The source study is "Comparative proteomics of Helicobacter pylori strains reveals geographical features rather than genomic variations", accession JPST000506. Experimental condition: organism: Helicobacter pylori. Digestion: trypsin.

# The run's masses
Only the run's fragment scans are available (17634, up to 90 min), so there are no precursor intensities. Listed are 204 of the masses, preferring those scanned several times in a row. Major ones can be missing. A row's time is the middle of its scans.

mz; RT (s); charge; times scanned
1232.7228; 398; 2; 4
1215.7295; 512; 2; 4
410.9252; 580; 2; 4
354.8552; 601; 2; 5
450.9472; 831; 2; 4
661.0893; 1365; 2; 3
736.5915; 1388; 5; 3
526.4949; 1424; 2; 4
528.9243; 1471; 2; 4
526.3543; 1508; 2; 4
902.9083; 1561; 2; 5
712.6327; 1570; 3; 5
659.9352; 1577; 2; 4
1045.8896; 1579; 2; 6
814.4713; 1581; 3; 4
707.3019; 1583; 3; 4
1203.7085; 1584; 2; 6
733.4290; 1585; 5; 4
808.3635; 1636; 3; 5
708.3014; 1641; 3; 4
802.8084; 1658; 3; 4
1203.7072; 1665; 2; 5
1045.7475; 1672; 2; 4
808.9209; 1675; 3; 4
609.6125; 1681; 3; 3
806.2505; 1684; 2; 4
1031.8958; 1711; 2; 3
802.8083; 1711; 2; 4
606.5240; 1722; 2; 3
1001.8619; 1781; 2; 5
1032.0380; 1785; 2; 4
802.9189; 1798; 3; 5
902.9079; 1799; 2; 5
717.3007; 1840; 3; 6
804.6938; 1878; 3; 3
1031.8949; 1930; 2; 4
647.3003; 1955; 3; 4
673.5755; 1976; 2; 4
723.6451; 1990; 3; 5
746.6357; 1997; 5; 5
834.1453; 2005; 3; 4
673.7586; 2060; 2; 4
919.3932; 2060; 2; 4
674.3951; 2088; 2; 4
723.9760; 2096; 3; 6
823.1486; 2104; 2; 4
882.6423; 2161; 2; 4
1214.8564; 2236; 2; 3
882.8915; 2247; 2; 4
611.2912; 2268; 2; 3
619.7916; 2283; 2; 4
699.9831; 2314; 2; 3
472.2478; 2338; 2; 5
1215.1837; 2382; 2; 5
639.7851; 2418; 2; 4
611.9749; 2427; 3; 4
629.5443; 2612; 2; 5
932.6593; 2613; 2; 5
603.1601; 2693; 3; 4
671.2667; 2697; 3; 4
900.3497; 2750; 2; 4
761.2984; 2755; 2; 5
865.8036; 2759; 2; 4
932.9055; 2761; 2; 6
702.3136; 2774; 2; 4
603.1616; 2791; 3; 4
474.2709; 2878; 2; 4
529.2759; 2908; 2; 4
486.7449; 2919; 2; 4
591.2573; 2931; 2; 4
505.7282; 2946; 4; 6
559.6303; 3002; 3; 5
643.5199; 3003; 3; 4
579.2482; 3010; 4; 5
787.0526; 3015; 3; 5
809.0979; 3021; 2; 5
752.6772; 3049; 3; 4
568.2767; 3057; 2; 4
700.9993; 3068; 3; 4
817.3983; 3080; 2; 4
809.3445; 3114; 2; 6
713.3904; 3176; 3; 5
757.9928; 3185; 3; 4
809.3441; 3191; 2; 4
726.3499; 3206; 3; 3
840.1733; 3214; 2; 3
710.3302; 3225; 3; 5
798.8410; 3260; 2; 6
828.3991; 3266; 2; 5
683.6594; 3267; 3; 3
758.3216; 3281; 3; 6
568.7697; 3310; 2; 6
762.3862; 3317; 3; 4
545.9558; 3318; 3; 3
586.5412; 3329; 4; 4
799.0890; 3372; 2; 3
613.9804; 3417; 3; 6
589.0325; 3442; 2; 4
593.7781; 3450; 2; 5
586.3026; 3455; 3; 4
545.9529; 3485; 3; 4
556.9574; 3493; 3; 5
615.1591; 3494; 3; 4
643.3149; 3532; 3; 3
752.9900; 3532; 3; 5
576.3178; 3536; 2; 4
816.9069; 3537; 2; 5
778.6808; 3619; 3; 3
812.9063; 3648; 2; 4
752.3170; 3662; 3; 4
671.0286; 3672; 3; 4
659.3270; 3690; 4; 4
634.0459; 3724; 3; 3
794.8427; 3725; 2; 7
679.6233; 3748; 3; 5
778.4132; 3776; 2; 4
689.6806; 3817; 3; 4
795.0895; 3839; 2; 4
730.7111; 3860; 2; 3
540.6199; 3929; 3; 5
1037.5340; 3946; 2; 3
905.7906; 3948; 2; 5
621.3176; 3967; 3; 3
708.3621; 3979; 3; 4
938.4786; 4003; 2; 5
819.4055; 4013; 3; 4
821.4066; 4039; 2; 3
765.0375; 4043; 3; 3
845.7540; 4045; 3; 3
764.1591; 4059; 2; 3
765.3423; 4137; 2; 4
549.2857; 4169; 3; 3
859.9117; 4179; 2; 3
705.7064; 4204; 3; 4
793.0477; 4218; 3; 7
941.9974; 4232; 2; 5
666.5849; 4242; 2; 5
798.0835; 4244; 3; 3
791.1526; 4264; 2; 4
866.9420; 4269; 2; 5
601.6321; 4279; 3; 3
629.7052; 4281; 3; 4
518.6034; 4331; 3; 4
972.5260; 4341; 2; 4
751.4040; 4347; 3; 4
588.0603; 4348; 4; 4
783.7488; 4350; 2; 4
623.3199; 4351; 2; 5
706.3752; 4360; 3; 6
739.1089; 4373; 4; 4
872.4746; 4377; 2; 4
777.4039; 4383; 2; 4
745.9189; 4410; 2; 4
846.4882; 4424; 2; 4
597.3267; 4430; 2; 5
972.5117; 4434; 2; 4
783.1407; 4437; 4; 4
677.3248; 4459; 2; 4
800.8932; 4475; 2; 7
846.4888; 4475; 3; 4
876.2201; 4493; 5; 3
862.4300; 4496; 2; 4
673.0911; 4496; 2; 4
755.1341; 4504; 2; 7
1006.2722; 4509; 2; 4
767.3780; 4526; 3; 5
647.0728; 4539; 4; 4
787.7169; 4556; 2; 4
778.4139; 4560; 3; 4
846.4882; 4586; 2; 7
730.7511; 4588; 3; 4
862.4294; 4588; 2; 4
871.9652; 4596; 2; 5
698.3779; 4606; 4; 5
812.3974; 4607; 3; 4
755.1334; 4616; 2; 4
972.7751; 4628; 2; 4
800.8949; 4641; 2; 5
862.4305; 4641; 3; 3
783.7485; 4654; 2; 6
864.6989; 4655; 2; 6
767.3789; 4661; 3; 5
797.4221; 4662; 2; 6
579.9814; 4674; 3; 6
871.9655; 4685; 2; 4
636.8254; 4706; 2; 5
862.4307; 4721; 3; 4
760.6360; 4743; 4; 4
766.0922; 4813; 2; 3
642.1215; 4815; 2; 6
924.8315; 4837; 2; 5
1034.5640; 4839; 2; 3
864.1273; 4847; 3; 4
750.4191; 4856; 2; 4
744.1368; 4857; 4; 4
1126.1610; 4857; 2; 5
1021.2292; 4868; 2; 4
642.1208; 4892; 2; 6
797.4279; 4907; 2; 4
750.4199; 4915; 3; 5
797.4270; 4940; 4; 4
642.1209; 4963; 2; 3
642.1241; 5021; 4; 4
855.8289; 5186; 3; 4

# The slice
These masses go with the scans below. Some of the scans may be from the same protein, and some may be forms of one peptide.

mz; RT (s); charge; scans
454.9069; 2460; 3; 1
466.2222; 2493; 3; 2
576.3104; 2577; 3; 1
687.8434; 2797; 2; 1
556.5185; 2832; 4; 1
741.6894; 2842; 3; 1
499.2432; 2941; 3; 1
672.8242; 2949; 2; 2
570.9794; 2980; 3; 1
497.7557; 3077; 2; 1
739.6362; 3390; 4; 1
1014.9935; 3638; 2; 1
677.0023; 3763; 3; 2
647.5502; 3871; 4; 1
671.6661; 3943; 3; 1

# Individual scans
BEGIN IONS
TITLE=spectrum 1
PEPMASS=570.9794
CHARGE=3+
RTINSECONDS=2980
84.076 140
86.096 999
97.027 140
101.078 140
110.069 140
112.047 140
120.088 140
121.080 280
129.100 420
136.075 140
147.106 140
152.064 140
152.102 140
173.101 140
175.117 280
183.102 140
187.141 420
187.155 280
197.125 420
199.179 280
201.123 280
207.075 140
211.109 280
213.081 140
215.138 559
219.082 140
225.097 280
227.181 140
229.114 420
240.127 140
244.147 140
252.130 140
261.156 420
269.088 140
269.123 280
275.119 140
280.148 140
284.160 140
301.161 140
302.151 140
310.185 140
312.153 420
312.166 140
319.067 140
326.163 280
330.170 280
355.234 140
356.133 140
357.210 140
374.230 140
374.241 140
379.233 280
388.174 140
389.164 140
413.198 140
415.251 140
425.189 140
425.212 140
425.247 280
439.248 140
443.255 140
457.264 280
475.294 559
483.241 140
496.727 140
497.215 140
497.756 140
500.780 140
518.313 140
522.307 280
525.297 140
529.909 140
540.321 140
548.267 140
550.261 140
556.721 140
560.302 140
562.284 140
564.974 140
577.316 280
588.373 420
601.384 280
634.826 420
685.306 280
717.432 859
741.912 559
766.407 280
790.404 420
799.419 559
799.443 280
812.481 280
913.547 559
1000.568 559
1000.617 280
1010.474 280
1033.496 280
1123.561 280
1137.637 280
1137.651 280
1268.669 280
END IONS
Plausible peptides:
1) LDTIMHSPVEITINK 99%
Peak identities: 86.096 -> Imm-L/I | 110.069 -> Imm-H | 201.123 -> a2 | 211.109 -> b2-H2O | 215.138 -> internal TI | 225.097 -> internal HS | 229.114 -> b2 | 261.156 -> y2 | 284.160 -> internal SPV | 312.153 -> b3-H2O | 330.170 -> b3 | 357.210 -> y3-NH3 | 374.241 -> y3 | 425.247 -> b4-H2O | 443.255 -> b4 | 457.264 -> y8++ | 475.294 -> y4 | 483.241 -> internal TIMH | 497.756 -> b9++ | 500.780 -> y9++ | 560.302 -> y10-H2O++ | 562.284 -> b10++ | 564.974 -> parent-H2O+++ | 588.373 -> y5 | 634.826 -> y11++ | 741.912 -> y13++ | 790.404 -> y14-H2O++ | 799.419 -> y14++ | 799.443 -> y7-NH3 | 913.547 -> y8 | 1000.568 -> y9 | 1123.561 -> b10 | 1137.637 -> y10 | 1268.669 -> y11

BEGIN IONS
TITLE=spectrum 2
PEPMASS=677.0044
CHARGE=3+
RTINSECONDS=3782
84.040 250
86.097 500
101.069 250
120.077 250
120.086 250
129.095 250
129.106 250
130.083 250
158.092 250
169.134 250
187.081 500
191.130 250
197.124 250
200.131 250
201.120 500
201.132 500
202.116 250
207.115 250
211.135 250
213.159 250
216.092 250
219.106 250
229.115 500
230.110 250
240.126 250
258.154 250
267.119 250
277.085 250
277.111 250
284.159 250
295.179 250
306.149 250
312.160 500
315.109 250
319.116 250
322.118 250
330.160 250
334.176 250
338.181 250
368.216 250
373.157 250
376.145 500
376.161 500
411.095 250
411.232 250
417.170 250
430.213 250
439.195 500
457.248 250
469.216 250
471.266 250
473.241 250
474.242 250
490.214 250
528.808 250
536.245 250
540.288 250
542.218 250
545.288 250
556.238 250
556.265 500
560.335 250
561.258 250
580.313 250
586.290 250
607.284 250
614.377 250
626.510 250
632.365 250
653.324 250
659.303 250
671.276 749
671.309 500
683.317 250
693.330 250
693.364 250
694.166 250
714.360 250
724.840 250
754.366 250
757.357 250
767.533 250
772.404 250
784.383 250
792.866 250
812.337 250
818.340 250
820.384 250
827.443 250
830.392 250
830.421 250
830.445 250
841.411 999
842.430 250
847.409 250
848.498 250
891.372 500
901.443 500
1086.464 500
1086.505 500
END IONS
Plausible peptides:
1) DLVM[+15.9949]EVIKEDGIDSYMR 90%
Peak identities: 86.097 -> Imm-L/I | 158.092 -> y1-NH3 | 201.120 -> a2 | 229.115 -> b2 | 469.216 -> y3 | 556.265 -> y4 | 586.290 -> b10-NH3++ | 607.284 -> y10++ | 671.276 -> y5 | 671.309 -> parent-NH3+++

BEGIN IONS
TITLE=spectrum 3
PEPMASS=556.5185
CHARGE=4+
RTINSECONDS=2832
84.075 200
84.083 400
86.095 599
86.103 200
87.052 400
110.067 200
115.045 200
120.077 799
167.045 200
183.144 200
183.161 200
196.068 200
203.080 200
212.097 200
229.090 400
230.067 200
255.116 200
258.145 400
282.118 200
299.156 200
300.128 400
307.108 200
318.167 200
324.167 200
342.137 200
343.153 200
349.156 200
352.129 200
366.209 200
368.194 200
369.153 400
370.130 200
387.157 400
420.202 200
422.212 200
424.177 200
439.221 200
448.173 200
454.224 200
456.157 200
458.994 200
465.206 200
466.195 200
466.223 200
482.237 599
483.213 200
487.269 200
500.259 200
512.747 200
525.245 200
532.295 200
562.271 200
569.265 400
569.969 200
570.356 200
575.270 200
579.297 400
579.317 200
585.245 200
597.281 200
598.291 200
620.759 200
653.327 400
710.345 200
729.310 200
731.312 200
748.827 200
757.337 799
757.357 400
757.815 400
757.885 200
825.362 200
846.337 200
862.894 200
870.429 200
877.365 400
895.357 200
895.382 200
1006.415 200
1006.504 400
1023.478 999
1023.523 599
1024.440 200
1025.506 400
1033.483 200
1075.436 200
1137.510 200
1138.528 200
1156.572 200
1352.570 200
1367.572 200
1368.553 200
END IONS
Plausible peptides:
1) NNASLPLGGDFNPTDRDYEK 99%
Peak identities: 86.095 -> Imm-L/I | 229.090 -> b2 | 258.145 -> y2-H2O | 282.118 -> b3-H2O | 300.128 -> b3 | 369.153 -> b4-H2O | 370.130 -> b4-NH3 | 387.157 -> b4 | 439.221 -> y3 | 482.237 -> b5-H2O | 483.213 -> b5-NH3 | 569.265 -> y9++ | 575.270 -> y15+++ | 579.297 -> b6-H2O | 710.345 -> y5 | 748.827 -> y13-NH3++ | 757.337 -> y13++ | 825.362 -> y6 | 1023.478 -> y8 | 1137.510 -> y9

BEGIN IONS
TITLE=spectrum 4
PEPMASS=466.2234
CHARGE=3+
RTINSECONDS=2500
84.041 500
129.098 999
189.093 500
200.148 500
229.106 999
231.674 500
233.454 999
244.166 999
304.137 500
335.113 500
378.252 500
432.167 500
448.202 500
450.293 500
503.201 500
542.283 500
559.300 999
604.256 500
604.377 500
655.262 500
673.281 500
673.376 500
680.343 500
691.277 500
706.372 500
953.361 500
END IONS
Plausible peptides:
1) HMYATSFDLSPK 99%
Peak identities: 244.166 -> y2 | 432.167 -> b3 | 503.201 -> b4 | 542.283 -> y5-NH3 | 559.300 -> y5 | 604.256 -> b5 | 673.281 -> b6-H2O | 691.277 -> b6 | 706.372 -> y6 | 953.361 -> b8

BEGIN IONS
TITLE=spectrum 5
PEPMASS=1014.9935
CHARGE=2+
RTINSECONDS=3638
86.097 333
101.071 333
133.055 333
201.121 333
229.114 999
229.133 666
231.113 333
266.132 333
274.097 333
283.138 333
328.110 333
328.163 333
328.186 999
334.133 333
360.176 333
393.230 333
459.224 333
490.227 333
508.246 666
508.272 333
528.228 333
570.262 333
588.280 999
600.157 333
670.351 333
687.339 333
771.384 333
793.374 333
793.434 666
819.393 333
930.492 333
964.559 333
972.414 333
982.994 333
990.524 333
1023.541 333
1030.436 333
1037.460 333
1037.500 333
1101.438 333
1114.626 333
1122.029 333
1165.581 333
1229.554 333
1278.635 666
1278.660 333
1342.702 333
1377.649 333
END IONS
Plausible peptides:
1) DLVMEVIKEDGIDSYM[+15.9949]R 99%
Peak identities: 86.097 -> Imm-L/I | 201.121 -> a2 | 229.114 -> b2 | 328.186 -> b3 | 459.224 -> b4 | 570.262 -> b5-H2O | 588.280 -> b5 | 687.339 -> b6 | 972.414 -> y8 | 1037.460 -> y9-CH4SO | 1101.438 -> y9 | 1229.554 -> y10 | 1278.635 -> y11-CH4SO | 1342.702 -> b12

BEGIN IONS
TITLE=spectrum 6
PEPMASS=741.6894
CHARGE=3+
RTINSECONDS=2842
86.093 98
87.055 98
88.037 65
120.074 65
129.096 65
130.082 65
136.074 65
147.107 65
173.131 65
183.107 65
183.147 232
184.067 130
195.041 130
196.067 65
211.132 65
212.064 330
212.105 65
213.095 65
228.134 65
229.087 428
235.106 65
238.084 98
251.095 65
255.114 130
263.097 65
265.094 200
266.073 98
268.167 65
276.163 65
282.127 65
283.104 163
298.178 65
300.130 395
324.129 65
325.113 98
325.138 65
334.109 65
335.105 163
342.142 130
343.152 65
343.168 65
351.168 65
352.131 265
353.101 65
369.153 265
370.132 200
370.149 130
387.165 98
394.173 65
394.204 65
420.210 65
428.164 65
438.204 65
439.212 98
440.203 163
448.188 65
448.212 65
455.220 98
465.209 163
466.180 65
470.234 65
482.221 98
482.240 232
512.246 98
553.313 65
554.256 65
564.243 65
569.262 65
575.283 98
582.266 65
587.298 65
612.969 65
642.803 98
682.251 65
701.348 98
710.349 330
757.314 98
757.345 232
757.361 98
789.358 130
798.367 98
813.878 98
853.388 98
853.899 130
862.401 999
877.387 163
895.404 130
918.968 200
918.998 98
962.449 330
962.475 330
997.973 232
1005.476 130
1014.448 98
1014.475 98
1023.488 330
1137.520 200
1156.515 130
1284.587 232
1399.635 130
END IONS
Same neutral mass as scan 3, at another charge and at about the same time. The peaks in common include scan 3's b3, b4, y3, y5, y8, y9, y9++ and y13++.
Plausible peptides:
1) NNASLPLGGDFNPTDRDYEK 99%
Peak identities: 87.055 -> a1 | 136.074 -> Imm-Y | 212.064 -> b2-NH3 | 212.105 -> internal NP | 228.134 -> internal LGG | 268.167 -> internal PLG | 283.104 -> b3-NH3 | 298.178 -> internal SLP | 300.130 -> b3 | 369.153 -> b4-H2O | 370.132 -> b4-NH3 | 387.165 -> b4 | 439.212 -> y3 | 470.234 -> internal PTDR | 482.240 -> b5-H2O | 512.246 -> y8++ | 554.256 -> y4 | 564.243 -> internal RDYE | 569.262 -> y9++ | 642.803 -> y10++ | 710.349 -> y5 | 757.345 -> y13++ | 813.878 -> y14++ | 853.388 -> y15-H2O++ | 853.899 -> y15-NH3++ | 862.401 -> y15++ | 962.449 -> y17++ | 997.973 -> y18++ | 1005.476 -> y8-H2O | 1023.488 -> y8 | 1137.520 -> y9 | 1284.587 -> y10 | 1399.635 -> y11

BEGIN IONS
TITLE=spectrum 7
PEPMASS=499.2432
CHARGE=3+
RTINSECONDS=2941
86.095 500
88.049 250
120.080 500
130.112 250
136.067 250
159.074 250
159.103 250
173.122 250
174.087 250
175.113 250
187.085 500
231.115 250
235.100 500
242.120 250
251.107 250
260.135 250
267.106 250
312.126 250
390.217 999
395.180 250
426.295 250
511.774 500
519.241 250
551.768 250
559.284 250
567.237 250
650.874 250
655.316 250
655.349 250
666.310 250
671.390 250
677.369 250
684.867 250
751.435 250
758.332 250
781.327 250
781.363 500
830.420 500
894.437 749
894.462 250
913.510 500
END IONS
Plausible peptides:
1) DATWKLDFEGASR 99%
Peak identities: 260.135 -> y5++ | 390.217 -> y4 | 511.774 -> y9++ | 655.349 -> y11++ | 781.363 -> y7 | 830.420 -> b7

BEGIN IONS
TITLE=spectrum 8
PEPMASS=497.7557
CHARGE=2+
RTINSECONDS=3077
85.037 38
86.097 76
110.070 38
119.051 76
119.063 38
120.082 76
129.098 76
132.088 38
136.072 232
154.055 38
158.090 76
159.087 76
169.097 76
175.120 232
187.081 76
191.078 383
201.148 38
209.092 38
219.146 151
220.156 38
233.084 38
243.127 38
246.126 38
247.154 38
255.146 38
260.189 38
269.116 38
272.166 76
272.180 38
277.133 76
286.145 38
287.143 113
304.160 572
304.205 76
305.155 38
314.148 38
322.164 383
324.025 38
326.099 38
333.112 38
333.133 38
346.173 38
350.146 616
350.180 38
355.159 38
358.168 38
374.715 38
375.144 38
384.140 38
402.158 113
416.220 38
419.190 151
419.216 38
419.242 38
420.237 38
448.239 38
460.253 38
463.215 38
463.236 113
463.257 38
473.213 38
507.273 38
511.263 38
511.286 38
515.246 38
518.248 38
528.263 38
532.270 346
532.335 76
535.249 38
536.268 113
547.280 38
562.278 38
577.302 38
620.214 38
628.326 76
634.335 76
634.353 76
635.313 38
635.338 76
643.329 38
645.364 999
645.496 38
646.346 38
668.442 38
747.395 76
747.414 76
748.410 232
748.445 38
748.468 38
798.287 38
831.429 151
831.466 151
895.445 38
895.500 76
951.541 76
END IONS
Plausible peptides:
1) YWILDER 99%
Peak identities: 86.097 -> Imm-L/I | 158.090 -> y1-NH3 | 175.120 -> y1 | 304.160 -> y2 | 350.146 -> b2 | 402.158 -> y3-NH3 | 416.220 -> y6++ | 419.190 -> y3 | 463.236 -> b3 | 515.246 -> y4-NH3 | 532.270 -> y4 | 628.326 -> y5-NH3 | 645.364 -> y5 | 831.429 -> y6

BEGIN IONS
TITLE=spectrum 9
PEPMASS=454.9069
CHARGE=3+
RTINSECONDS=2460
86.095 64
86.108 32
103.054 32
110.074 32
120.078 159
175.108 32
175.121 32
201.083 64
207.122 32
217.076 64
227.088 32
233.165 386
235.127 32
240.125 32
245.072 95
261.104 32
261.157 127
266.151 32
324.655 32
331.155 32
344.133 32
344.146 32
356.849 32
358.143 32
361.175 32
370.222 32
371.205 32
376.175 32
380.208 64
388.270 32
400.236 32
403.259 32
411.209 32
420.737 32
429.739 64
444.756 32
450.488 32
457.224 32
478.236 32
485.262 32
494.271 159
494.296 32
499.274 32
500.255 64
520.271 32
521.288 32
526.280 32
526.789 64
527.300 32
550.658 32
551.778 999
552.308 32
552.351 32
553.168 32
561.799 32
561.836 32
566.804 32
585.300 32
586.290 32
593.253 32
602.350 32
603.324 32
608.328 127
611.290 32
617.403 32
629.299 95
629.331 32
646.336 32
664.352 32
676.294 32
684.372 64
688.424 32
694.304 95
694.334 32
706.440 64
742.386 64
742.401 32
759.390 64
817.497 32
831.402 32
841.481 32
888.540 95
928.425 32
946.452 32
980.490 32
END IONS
Plausible peptides:
1) FIDEVIEEGRR 99%
Peak identities: 86.095 -> Imm-L/I | 175.121 -> y1 | 233.165 -> a2 | 261.157 -> b2 | 344.146 -> internal DEV | 371.205 -> y6-H2O++ | 380.208 -> y6++ | 420.737 -> y7-H2O++ | 429.739 -> y7++ | 485.262 -> y8-H2O++ | 494.271 -> y8++ | 499.274 -> y4-H2O | 500.255 -> y4-NH3 | 551.778 -> y9++ | 586.290 -> b5-H2O | 608.328 -> y10++ | 629.299 -> y5-NH3 | 646.336 -> y5 | 742.386 -> y6-NH3

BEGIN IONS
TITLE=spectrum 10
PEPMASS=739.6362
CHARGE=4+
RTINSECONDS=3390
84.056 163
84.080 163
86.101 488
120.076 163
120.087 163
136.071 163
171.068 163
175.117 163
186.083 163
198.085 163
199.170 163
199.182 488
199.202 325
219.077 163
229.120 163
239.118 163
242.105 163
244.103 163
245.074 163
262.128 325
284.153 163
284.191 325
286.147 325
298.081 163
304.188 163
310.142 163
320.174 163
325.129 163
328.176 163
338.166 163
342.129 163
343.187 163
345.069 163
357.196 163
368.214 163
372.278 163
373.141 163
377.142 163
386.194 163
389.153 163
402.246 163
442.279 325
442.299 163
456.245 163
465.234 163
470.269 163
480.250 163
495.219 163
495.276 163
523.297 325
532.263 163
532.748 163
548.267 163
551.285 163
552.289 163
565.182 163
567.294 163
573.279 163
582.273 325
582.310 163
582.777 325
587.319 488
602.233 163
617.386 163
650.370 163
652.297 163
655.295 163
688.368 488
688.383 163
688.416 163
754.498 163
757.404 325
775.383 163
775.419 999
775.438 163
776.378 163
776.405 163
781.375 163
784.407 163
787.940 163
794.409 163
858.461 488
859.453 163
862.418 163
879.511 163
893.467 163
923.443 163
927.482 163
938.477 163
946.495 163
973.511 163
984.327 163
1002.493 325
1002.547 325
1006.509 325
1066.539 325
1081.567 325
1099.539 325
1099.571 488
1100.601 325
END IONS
Plausible peptides:
1) LIGWVGGVTHVIDTGSVTPGSM[+15.9949]STGQVQR 90%
Peak identities: 175.117 -> y1 | 199.182 -> a2 | 284.191 -> b3 | 286.147 -> y2-NH3 | 402.246 -> y3 | 442.279 -> a4 | 470.269 -> b4 | 573.279 -> y11-H2O++ | 582.273 -> y11++ | 582.777 -> y11++ M+1 | 587.319 -> y5 | 688.368 -> y6 | 757.404 -> y7-H2O | 775.419 -> y7 | 1002.493 -> y10-CH4SO | 1002.547 -> b10-H2O | 1099.539 -> y11-CH4SO

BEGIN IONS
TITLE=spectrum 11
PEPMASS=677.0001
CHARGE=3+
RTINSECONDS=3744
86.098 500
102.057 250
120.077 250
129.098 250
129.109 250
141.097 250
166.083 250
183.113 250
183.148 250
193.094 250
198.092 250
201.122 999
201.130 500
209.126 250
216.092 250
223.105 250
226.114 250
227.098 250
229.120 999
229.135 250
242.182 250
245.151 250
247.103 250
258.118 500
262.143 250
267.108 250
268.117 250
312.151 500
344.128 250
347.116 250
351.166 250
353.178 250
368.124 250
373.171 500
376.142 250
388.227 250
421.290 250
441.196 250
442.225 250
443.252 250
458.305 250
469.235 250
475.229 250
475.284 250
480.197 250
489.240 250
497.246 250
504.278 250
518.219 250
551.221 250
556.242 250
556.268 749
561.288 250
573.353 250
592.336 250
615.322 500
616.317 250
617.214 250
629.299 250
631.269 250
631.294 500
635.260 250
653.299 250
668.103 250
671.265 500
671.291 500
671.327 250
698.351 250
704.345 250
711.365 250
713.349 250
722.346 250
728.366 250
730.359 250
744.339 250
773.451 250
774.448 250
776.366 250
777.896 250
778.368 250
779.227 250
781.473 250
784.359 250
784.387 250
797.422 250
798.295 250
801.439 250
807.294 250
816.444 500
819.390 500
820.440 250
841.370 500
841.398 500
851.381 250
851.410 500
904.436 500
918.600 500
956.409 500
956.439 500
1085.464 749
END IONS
Same precursor as scan 2. Shared peaks include that scan's b2, y4 and y5.
Plausible peptides:
1) DLVM[+15.9949]EVIKEDGIDSYMR 99%
Peak identities: 86.098 -> Imm-L/I | 201.122 -> a2 | 229.120 -> b2 | 373.171 -> internal KED | 469.235 -> y3 | 475.229 -> b4 | 489.240 -> internal LVM[+15.9949]E | 556.268 -> y4 | 671.291 -> y5 | 671.327 -> parent-NH3+++ | 704.345 -> y12-H2O++ | 713.349 -> y12++ | 728.366 -> b13-H2O++ | 777.896 -> y13++ | 784.359 -> y6 | 841.398 -> y7 | 851.381 -> y14++ | 956.409 -> y8 | 1085.464 -> y9

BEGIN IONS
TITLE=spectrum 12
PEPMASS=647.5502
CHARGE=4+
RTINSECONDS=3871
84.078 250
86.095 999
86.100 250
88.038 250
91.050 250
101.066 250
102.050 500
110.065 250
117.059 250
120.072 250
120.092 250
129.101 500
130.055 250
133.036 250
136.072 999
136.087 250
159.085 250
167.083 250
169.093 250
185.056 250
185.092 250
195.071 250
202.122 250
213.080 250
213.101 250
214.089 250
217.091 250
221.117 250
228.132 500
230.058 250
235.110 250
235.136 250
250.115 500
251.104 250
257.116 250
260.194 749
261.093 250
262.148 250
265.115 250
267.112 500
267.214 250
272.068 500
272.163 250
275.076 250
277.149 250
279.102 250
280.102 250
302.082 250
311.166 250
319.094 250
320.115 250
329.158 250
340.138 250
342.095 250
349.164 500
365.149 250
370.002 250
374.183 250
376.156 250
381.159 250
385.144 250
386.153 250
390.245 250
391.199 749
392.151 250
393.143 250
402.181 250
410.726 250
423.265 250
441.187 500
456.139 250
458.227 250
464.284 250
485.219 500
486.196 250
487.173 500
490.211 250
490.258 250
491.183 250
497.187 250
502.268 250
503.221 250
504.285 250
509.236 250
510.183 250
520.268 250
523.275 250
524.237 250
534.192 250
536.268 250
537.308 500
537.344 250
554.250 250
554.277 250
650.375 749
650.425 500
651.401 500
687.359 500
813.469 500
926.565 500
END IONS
Plausible peptides:
1) QC[+57.0215]ITTENC[+57.0215]FDNYDLYLNYIK 90%
Peak identities: 86.095 -> Imm-L/I | 88.038 -> Imm-D | 129.101 -> y1-H2O | 260.194 -> y2 | 272.068 -> b2-NH3 | 374.183 -> a3 | 402.181 -> b3 | 423.265 -> y3 | 485.219 -> b4-H2O | 486.196 -> b4-NH3 | 503.221 -> b4 | 520.268 -> y4-NH3 | 537.308 -> y4 | 650.375 -> y5

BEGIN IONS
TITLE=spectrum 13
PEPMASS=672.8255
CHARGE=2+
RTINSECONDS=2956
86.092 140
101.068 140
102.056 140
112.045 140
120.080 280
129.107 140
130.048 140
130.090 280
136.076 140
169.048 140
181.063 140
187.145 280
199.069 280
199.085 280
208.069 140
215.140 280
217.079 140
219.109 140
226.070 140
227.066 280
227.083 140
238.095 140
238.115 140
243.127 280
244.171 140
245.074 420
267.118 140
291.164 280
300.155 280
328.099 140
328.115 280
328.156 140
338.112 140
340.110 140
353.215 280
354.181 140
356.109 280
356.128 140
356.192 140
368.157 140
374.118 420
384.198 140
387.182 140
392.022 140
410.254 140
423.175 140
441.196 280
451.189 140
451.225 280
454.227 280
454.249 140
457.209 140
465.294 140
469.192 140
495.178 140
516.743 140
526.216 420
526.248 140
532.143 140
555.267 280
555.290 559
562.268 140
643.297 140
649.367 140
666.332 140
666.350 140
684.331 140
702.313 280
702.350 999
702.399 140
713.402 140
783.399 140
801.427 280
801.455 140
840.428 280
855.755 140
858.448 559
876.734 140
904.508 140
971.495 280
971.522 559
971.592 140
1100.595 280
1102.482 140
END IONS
Plausible peptides:
1) EDELGVFTYGSK 99%
Peak identities: 102.056 -> a1 | 120.080 -> Imm-F | 136.076 -> Imm-Y | 217.079 -> a2 | 227.066 -> b2-H2O | 245.074 -> b2 | 291.164 -> y3 | 300.155 -> internal ELG | 356.109 -> b3-H2O | 374.118 -> b3 | 454.227 -> y4 | 469.192 -> b4-H2O | 526.216 -> b5-H2O | 555.267 -> y5 | 643.297 -> b6 | 684.331 -> y6-H2O | 702.350 -> y6 | 783.399 -> y7-H2O | 801.427 -> y7 | 840.428 -> y8-H2O | 858.448 -> y8 | 971.522 -> y9

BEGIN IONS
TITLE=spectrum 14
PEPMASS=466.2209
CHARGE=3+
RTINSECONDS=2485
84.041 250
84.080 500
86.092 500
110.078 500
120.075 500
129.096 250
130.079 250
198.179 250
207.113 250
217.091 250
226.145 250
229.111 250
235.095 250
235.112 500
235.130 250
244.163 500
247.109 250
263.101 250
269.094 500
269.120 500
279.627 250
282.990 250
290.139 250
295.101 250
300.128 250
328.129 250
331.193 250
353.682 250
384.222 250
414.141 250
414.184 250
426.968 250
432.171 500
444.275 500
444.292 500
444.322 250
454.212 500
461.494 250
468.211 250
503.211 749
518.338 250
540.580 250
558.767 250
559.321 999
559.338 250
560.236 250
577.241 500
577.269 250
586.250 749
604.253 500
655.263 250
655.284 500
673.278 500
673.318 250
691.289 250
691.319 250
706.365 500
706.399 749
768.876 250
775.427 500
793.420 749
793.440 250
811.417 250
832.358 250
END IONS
Same precursor as scan 4 and at about the same time. Shared peaks include scan 4's b3, b4, b5, b6, y2 and y6.
Plausible peptides:
1) HMYATSFDLSPK 90%
Peak identities: 84.080 -> Imm-K-NH3 | 244.163 -> y2 | 331.193 -> y3 | 432.171 -> b3 | 444.275 -> y4 | 503.211 -> b4 | 577.241 -> b10++ | 586.250 -> b5-H2O | 604.253 -> b5 | 673.278 -> b6-H2O | 691.289 -> b6 | 706.365 -> y6 | 793.420 -> y7

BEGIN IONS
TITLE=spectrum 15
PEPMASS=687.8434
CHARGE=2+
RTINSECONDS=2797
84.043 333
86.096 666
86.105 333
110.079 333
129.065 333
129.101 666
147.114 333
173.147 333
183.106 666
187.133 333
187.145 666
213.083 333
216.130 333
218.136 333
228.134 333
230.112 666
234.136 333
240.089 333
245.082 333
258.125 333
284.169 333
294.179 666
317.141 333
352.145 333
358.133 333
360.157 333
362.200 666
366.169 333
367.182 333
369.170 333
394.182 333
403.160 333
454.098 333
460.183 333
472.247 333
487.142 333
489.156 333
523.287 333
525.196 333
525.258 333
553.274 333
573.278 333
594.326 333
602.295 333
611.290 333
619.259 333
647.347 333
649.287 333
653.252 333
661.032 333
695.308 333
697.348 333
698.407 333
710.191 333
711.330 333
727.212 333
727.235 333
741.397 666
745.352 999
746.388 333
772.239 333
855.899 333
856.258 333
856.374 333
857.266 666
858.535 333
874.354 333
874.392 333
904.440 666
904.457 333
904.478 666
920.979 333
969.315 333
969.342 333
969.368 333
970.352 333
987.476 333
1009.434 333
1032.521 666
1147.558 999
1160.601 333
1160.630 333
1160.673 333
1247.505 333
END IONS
Plausible peptides:
1) INDGAYFATQFK 99%
Peak identities: 84.043 -> Imm-Q-NH3 | 86.096 -> Imm-L/I | 129.101 -> y1-H2O | 147.114 -> y1 | 228.134 -> b2 | 294.179 -> y2 | 362.200 -> y6-H2O++ | 523.287 -> y4 | 594.326 -> y5 | 741.397 -> y6 | 904.457 -> y7 | 1032.521 -> y9 | 1147.558 -> y10

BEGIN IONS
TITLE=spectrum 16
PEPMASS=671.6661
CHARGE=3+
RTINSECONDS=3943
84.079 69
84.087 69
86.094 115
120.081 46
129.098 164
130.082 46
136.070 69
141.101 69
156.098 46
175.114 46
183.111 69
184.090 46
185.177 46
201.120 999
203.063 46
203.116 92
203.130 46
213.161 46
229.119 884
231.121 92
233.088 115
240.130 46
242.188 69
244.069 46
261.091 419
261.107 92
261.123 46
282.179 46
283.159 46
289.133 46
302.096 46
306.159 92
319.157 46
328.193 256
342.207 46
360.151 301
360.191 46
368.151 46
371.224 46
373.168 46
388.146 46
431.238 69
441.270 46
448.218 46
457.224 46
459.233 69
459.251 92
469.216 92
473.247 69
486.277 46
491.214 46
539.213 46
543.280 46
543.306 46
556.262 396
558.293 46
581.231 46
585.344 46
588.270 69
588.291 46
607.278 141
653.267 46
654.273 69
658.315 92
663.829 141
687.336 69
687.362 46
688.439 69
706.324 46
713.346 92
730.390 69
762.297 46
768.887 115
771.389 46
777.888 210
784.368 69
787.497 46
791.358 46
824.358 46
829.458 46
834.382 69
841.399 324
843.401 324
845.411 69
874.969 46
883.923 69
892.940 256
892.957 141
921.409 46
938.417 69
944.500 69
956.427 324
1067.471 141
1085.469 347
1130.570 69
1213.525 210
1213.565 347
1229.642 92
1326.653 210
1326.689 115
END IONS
Compared with scan 5, this peptide measures about 16.00 Da lighter. The peaks in common include scan 5's b2, b3, b4, b5 and b6. Shifted by that mass: scan 5's y8 to 956.427, y10 to 1213.565.
Plausible peptides:
1) DLVMEVIKEDGIDSYMR 99%
Peak identities: 86.094 -> Imm-L/I | 201.120 -> a2 | 213.161 -> internal LV | 229.119 -> b2 | 231.121 -> internal VM | 242.188 -> internal IK | 261.091 -> internal ME | 289.133 -> y2-NH3 | 306.159 -> y2 | 328.193 -> b3 | 342.207 -> internal EVI | 431.238 -> a4 | 459.233 -> b4 | 469.216 -> y3 | 473.247 -> internal LVME | 556.262 -> y4 | 588.270 -> b5 | 607.278 -> y10++ | 653.267 -> y5-H2O | 654.273 -> y5-NH3 | 663.829 -> y11++ | 687.336 -> b6 | 713.346 -> y12++ | 768.887 -> y13-H2O++ | 777.888 -> y13++ | 784.368 -> y6 | 824.358 -> y7-NH3 | 834.382 -> y14-H2O++ | 841.399 -> y7 | 843.401 -> y14++ | 845.411 -> b15-H2O++ | 883.923 -> y15-H2O++ | 892.940 -> y15++ | 938.417 -> y8-H2O | 956.427 -> y8 | 1067.471 -> y9-H2O | 1085.469 -> y9 | 1213.565 -> y10 | 1229.642 -> b11 | 1326.653 -> y11

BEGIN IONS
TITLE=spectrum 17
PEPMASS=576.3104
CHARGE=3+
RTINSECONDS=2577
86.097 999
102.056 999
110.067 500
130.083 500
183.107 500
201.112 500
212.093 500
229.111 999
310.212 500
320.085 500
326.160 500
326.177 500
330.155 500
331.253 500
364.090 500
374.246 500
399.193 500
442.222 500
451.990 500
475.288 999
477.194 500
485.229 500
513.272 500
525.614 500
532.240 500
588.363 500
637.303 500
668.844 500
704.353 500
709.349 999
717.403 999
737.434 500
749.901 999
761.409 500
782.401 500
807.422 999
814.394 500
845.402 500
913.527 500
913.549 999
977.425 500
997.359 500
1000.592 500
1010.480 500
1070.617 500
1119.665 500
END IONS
Against scan 1, this peptide measures about 15.99 Da heavier. Shared peaks include scan 1's y3, y4, y5 and y8. Shifted by that mass, divided by the ion's charge: scan 1's y13++ to 749.901, y14++ to 807.422.
Plausible peptides:
1) LDTIM[+15.9949]HSPVEITINK 99%
Peak identities: 86.097 -> Imm-L/I | 102.056 -> Imm-E | 374.246 -> y3 | 475.288 -> y4 | 588.363 -> y5 | 717.403 -> y6 | 749.901 -> y13++ | 782.401 -> b14-NH3++ | 807.422 -> y14++ | 913.527 -> y8 | 1010.480 -> b9

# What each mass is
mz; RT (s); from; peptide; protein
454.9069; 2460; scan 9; FIDEVIEEGRR; Hydantoinase B/oxoprolinase family protein (A0AAE7TSL7)
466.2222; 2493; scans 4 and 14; HMYATSFDLSPK; Hydantoinase B/oxoprolinase family protein (A0AAE7TSL7)
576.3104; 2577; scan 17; LDTIM[+15.9949]HSPVEITINK; Hydantoinase B/oxoprolinase family protein (A0AAE7TSL7)
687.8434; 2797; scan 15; INDGAYFATQFK; a variant or close relative of Hydantoinase B/oxoprolinase family protein (A0AAE7TSL7)
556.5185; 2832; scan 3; NNASLPLGGDFNPTDRDYEK; Hydantoinase B/oxoprolinase family protein (A0AAE7TSL7)
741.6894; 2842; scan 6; NNASLPLGGDFNPTDRDYEK; Hydantoinase B/oxoprolinase family protein (A0AAE7TSL7)
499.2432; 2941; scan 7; DATWKLDFEGASR; Hydantoinase B/oxoprolinase family protein (A0AAE7TSL7)
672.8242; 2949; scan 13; EDELGVFTYGSK; Hydantoinase B/oxoprolinase family protein (A0AAE7TSL7)
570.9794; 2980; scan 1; LDTIMHSPVEITINK; Hydantoinase B/oxoprolinase family protein (A0AAE7TSL7)
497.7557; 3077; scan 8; YWILDER; Hydantoinase B/oxoprolinase family protein (A0AAE7TSL7)
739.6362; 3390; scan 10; LIGWVGGVTHVIDTGSVTPGSM[+15.9949]STGQVQR; Hydantoinase B/oxoprolinase family protein (A0AAE7TSL7)
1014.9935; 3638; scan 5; DLVMEVIKEDGIDSYM[+15.9949]R; Hydantoinase B/oxoprolinase family protein (A0AAE7TSL7)
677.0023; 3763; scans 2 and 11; DLVM[+15.9949]EVIKEDGIDSYMR; Hydantoinase B/oxoprolinase family protein (A0AAE7TSL7)
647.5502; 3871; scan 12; QC[+57.0215]ITTENC[+57.0215]FDNYDLYLNYIK; Hydantoinase B/oxoprolinase family protein (A0AAE7TSL7)
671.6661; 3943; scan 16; DLVMEVIKEDGIDSYMR; Hydantoinase B/oxoprolinase family protein (A0AAE7TSL7)

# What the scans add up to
- Scans 1, 2, 3, 4, 5, 6, 7, 8, 9, 10, 11, 12, 13, 14, 15, 16 and 17: 11 peptides of Hydantoinase B/oxoprolinase family protein (HG562_03450, A0AAE7TSL7) or of its close relatives.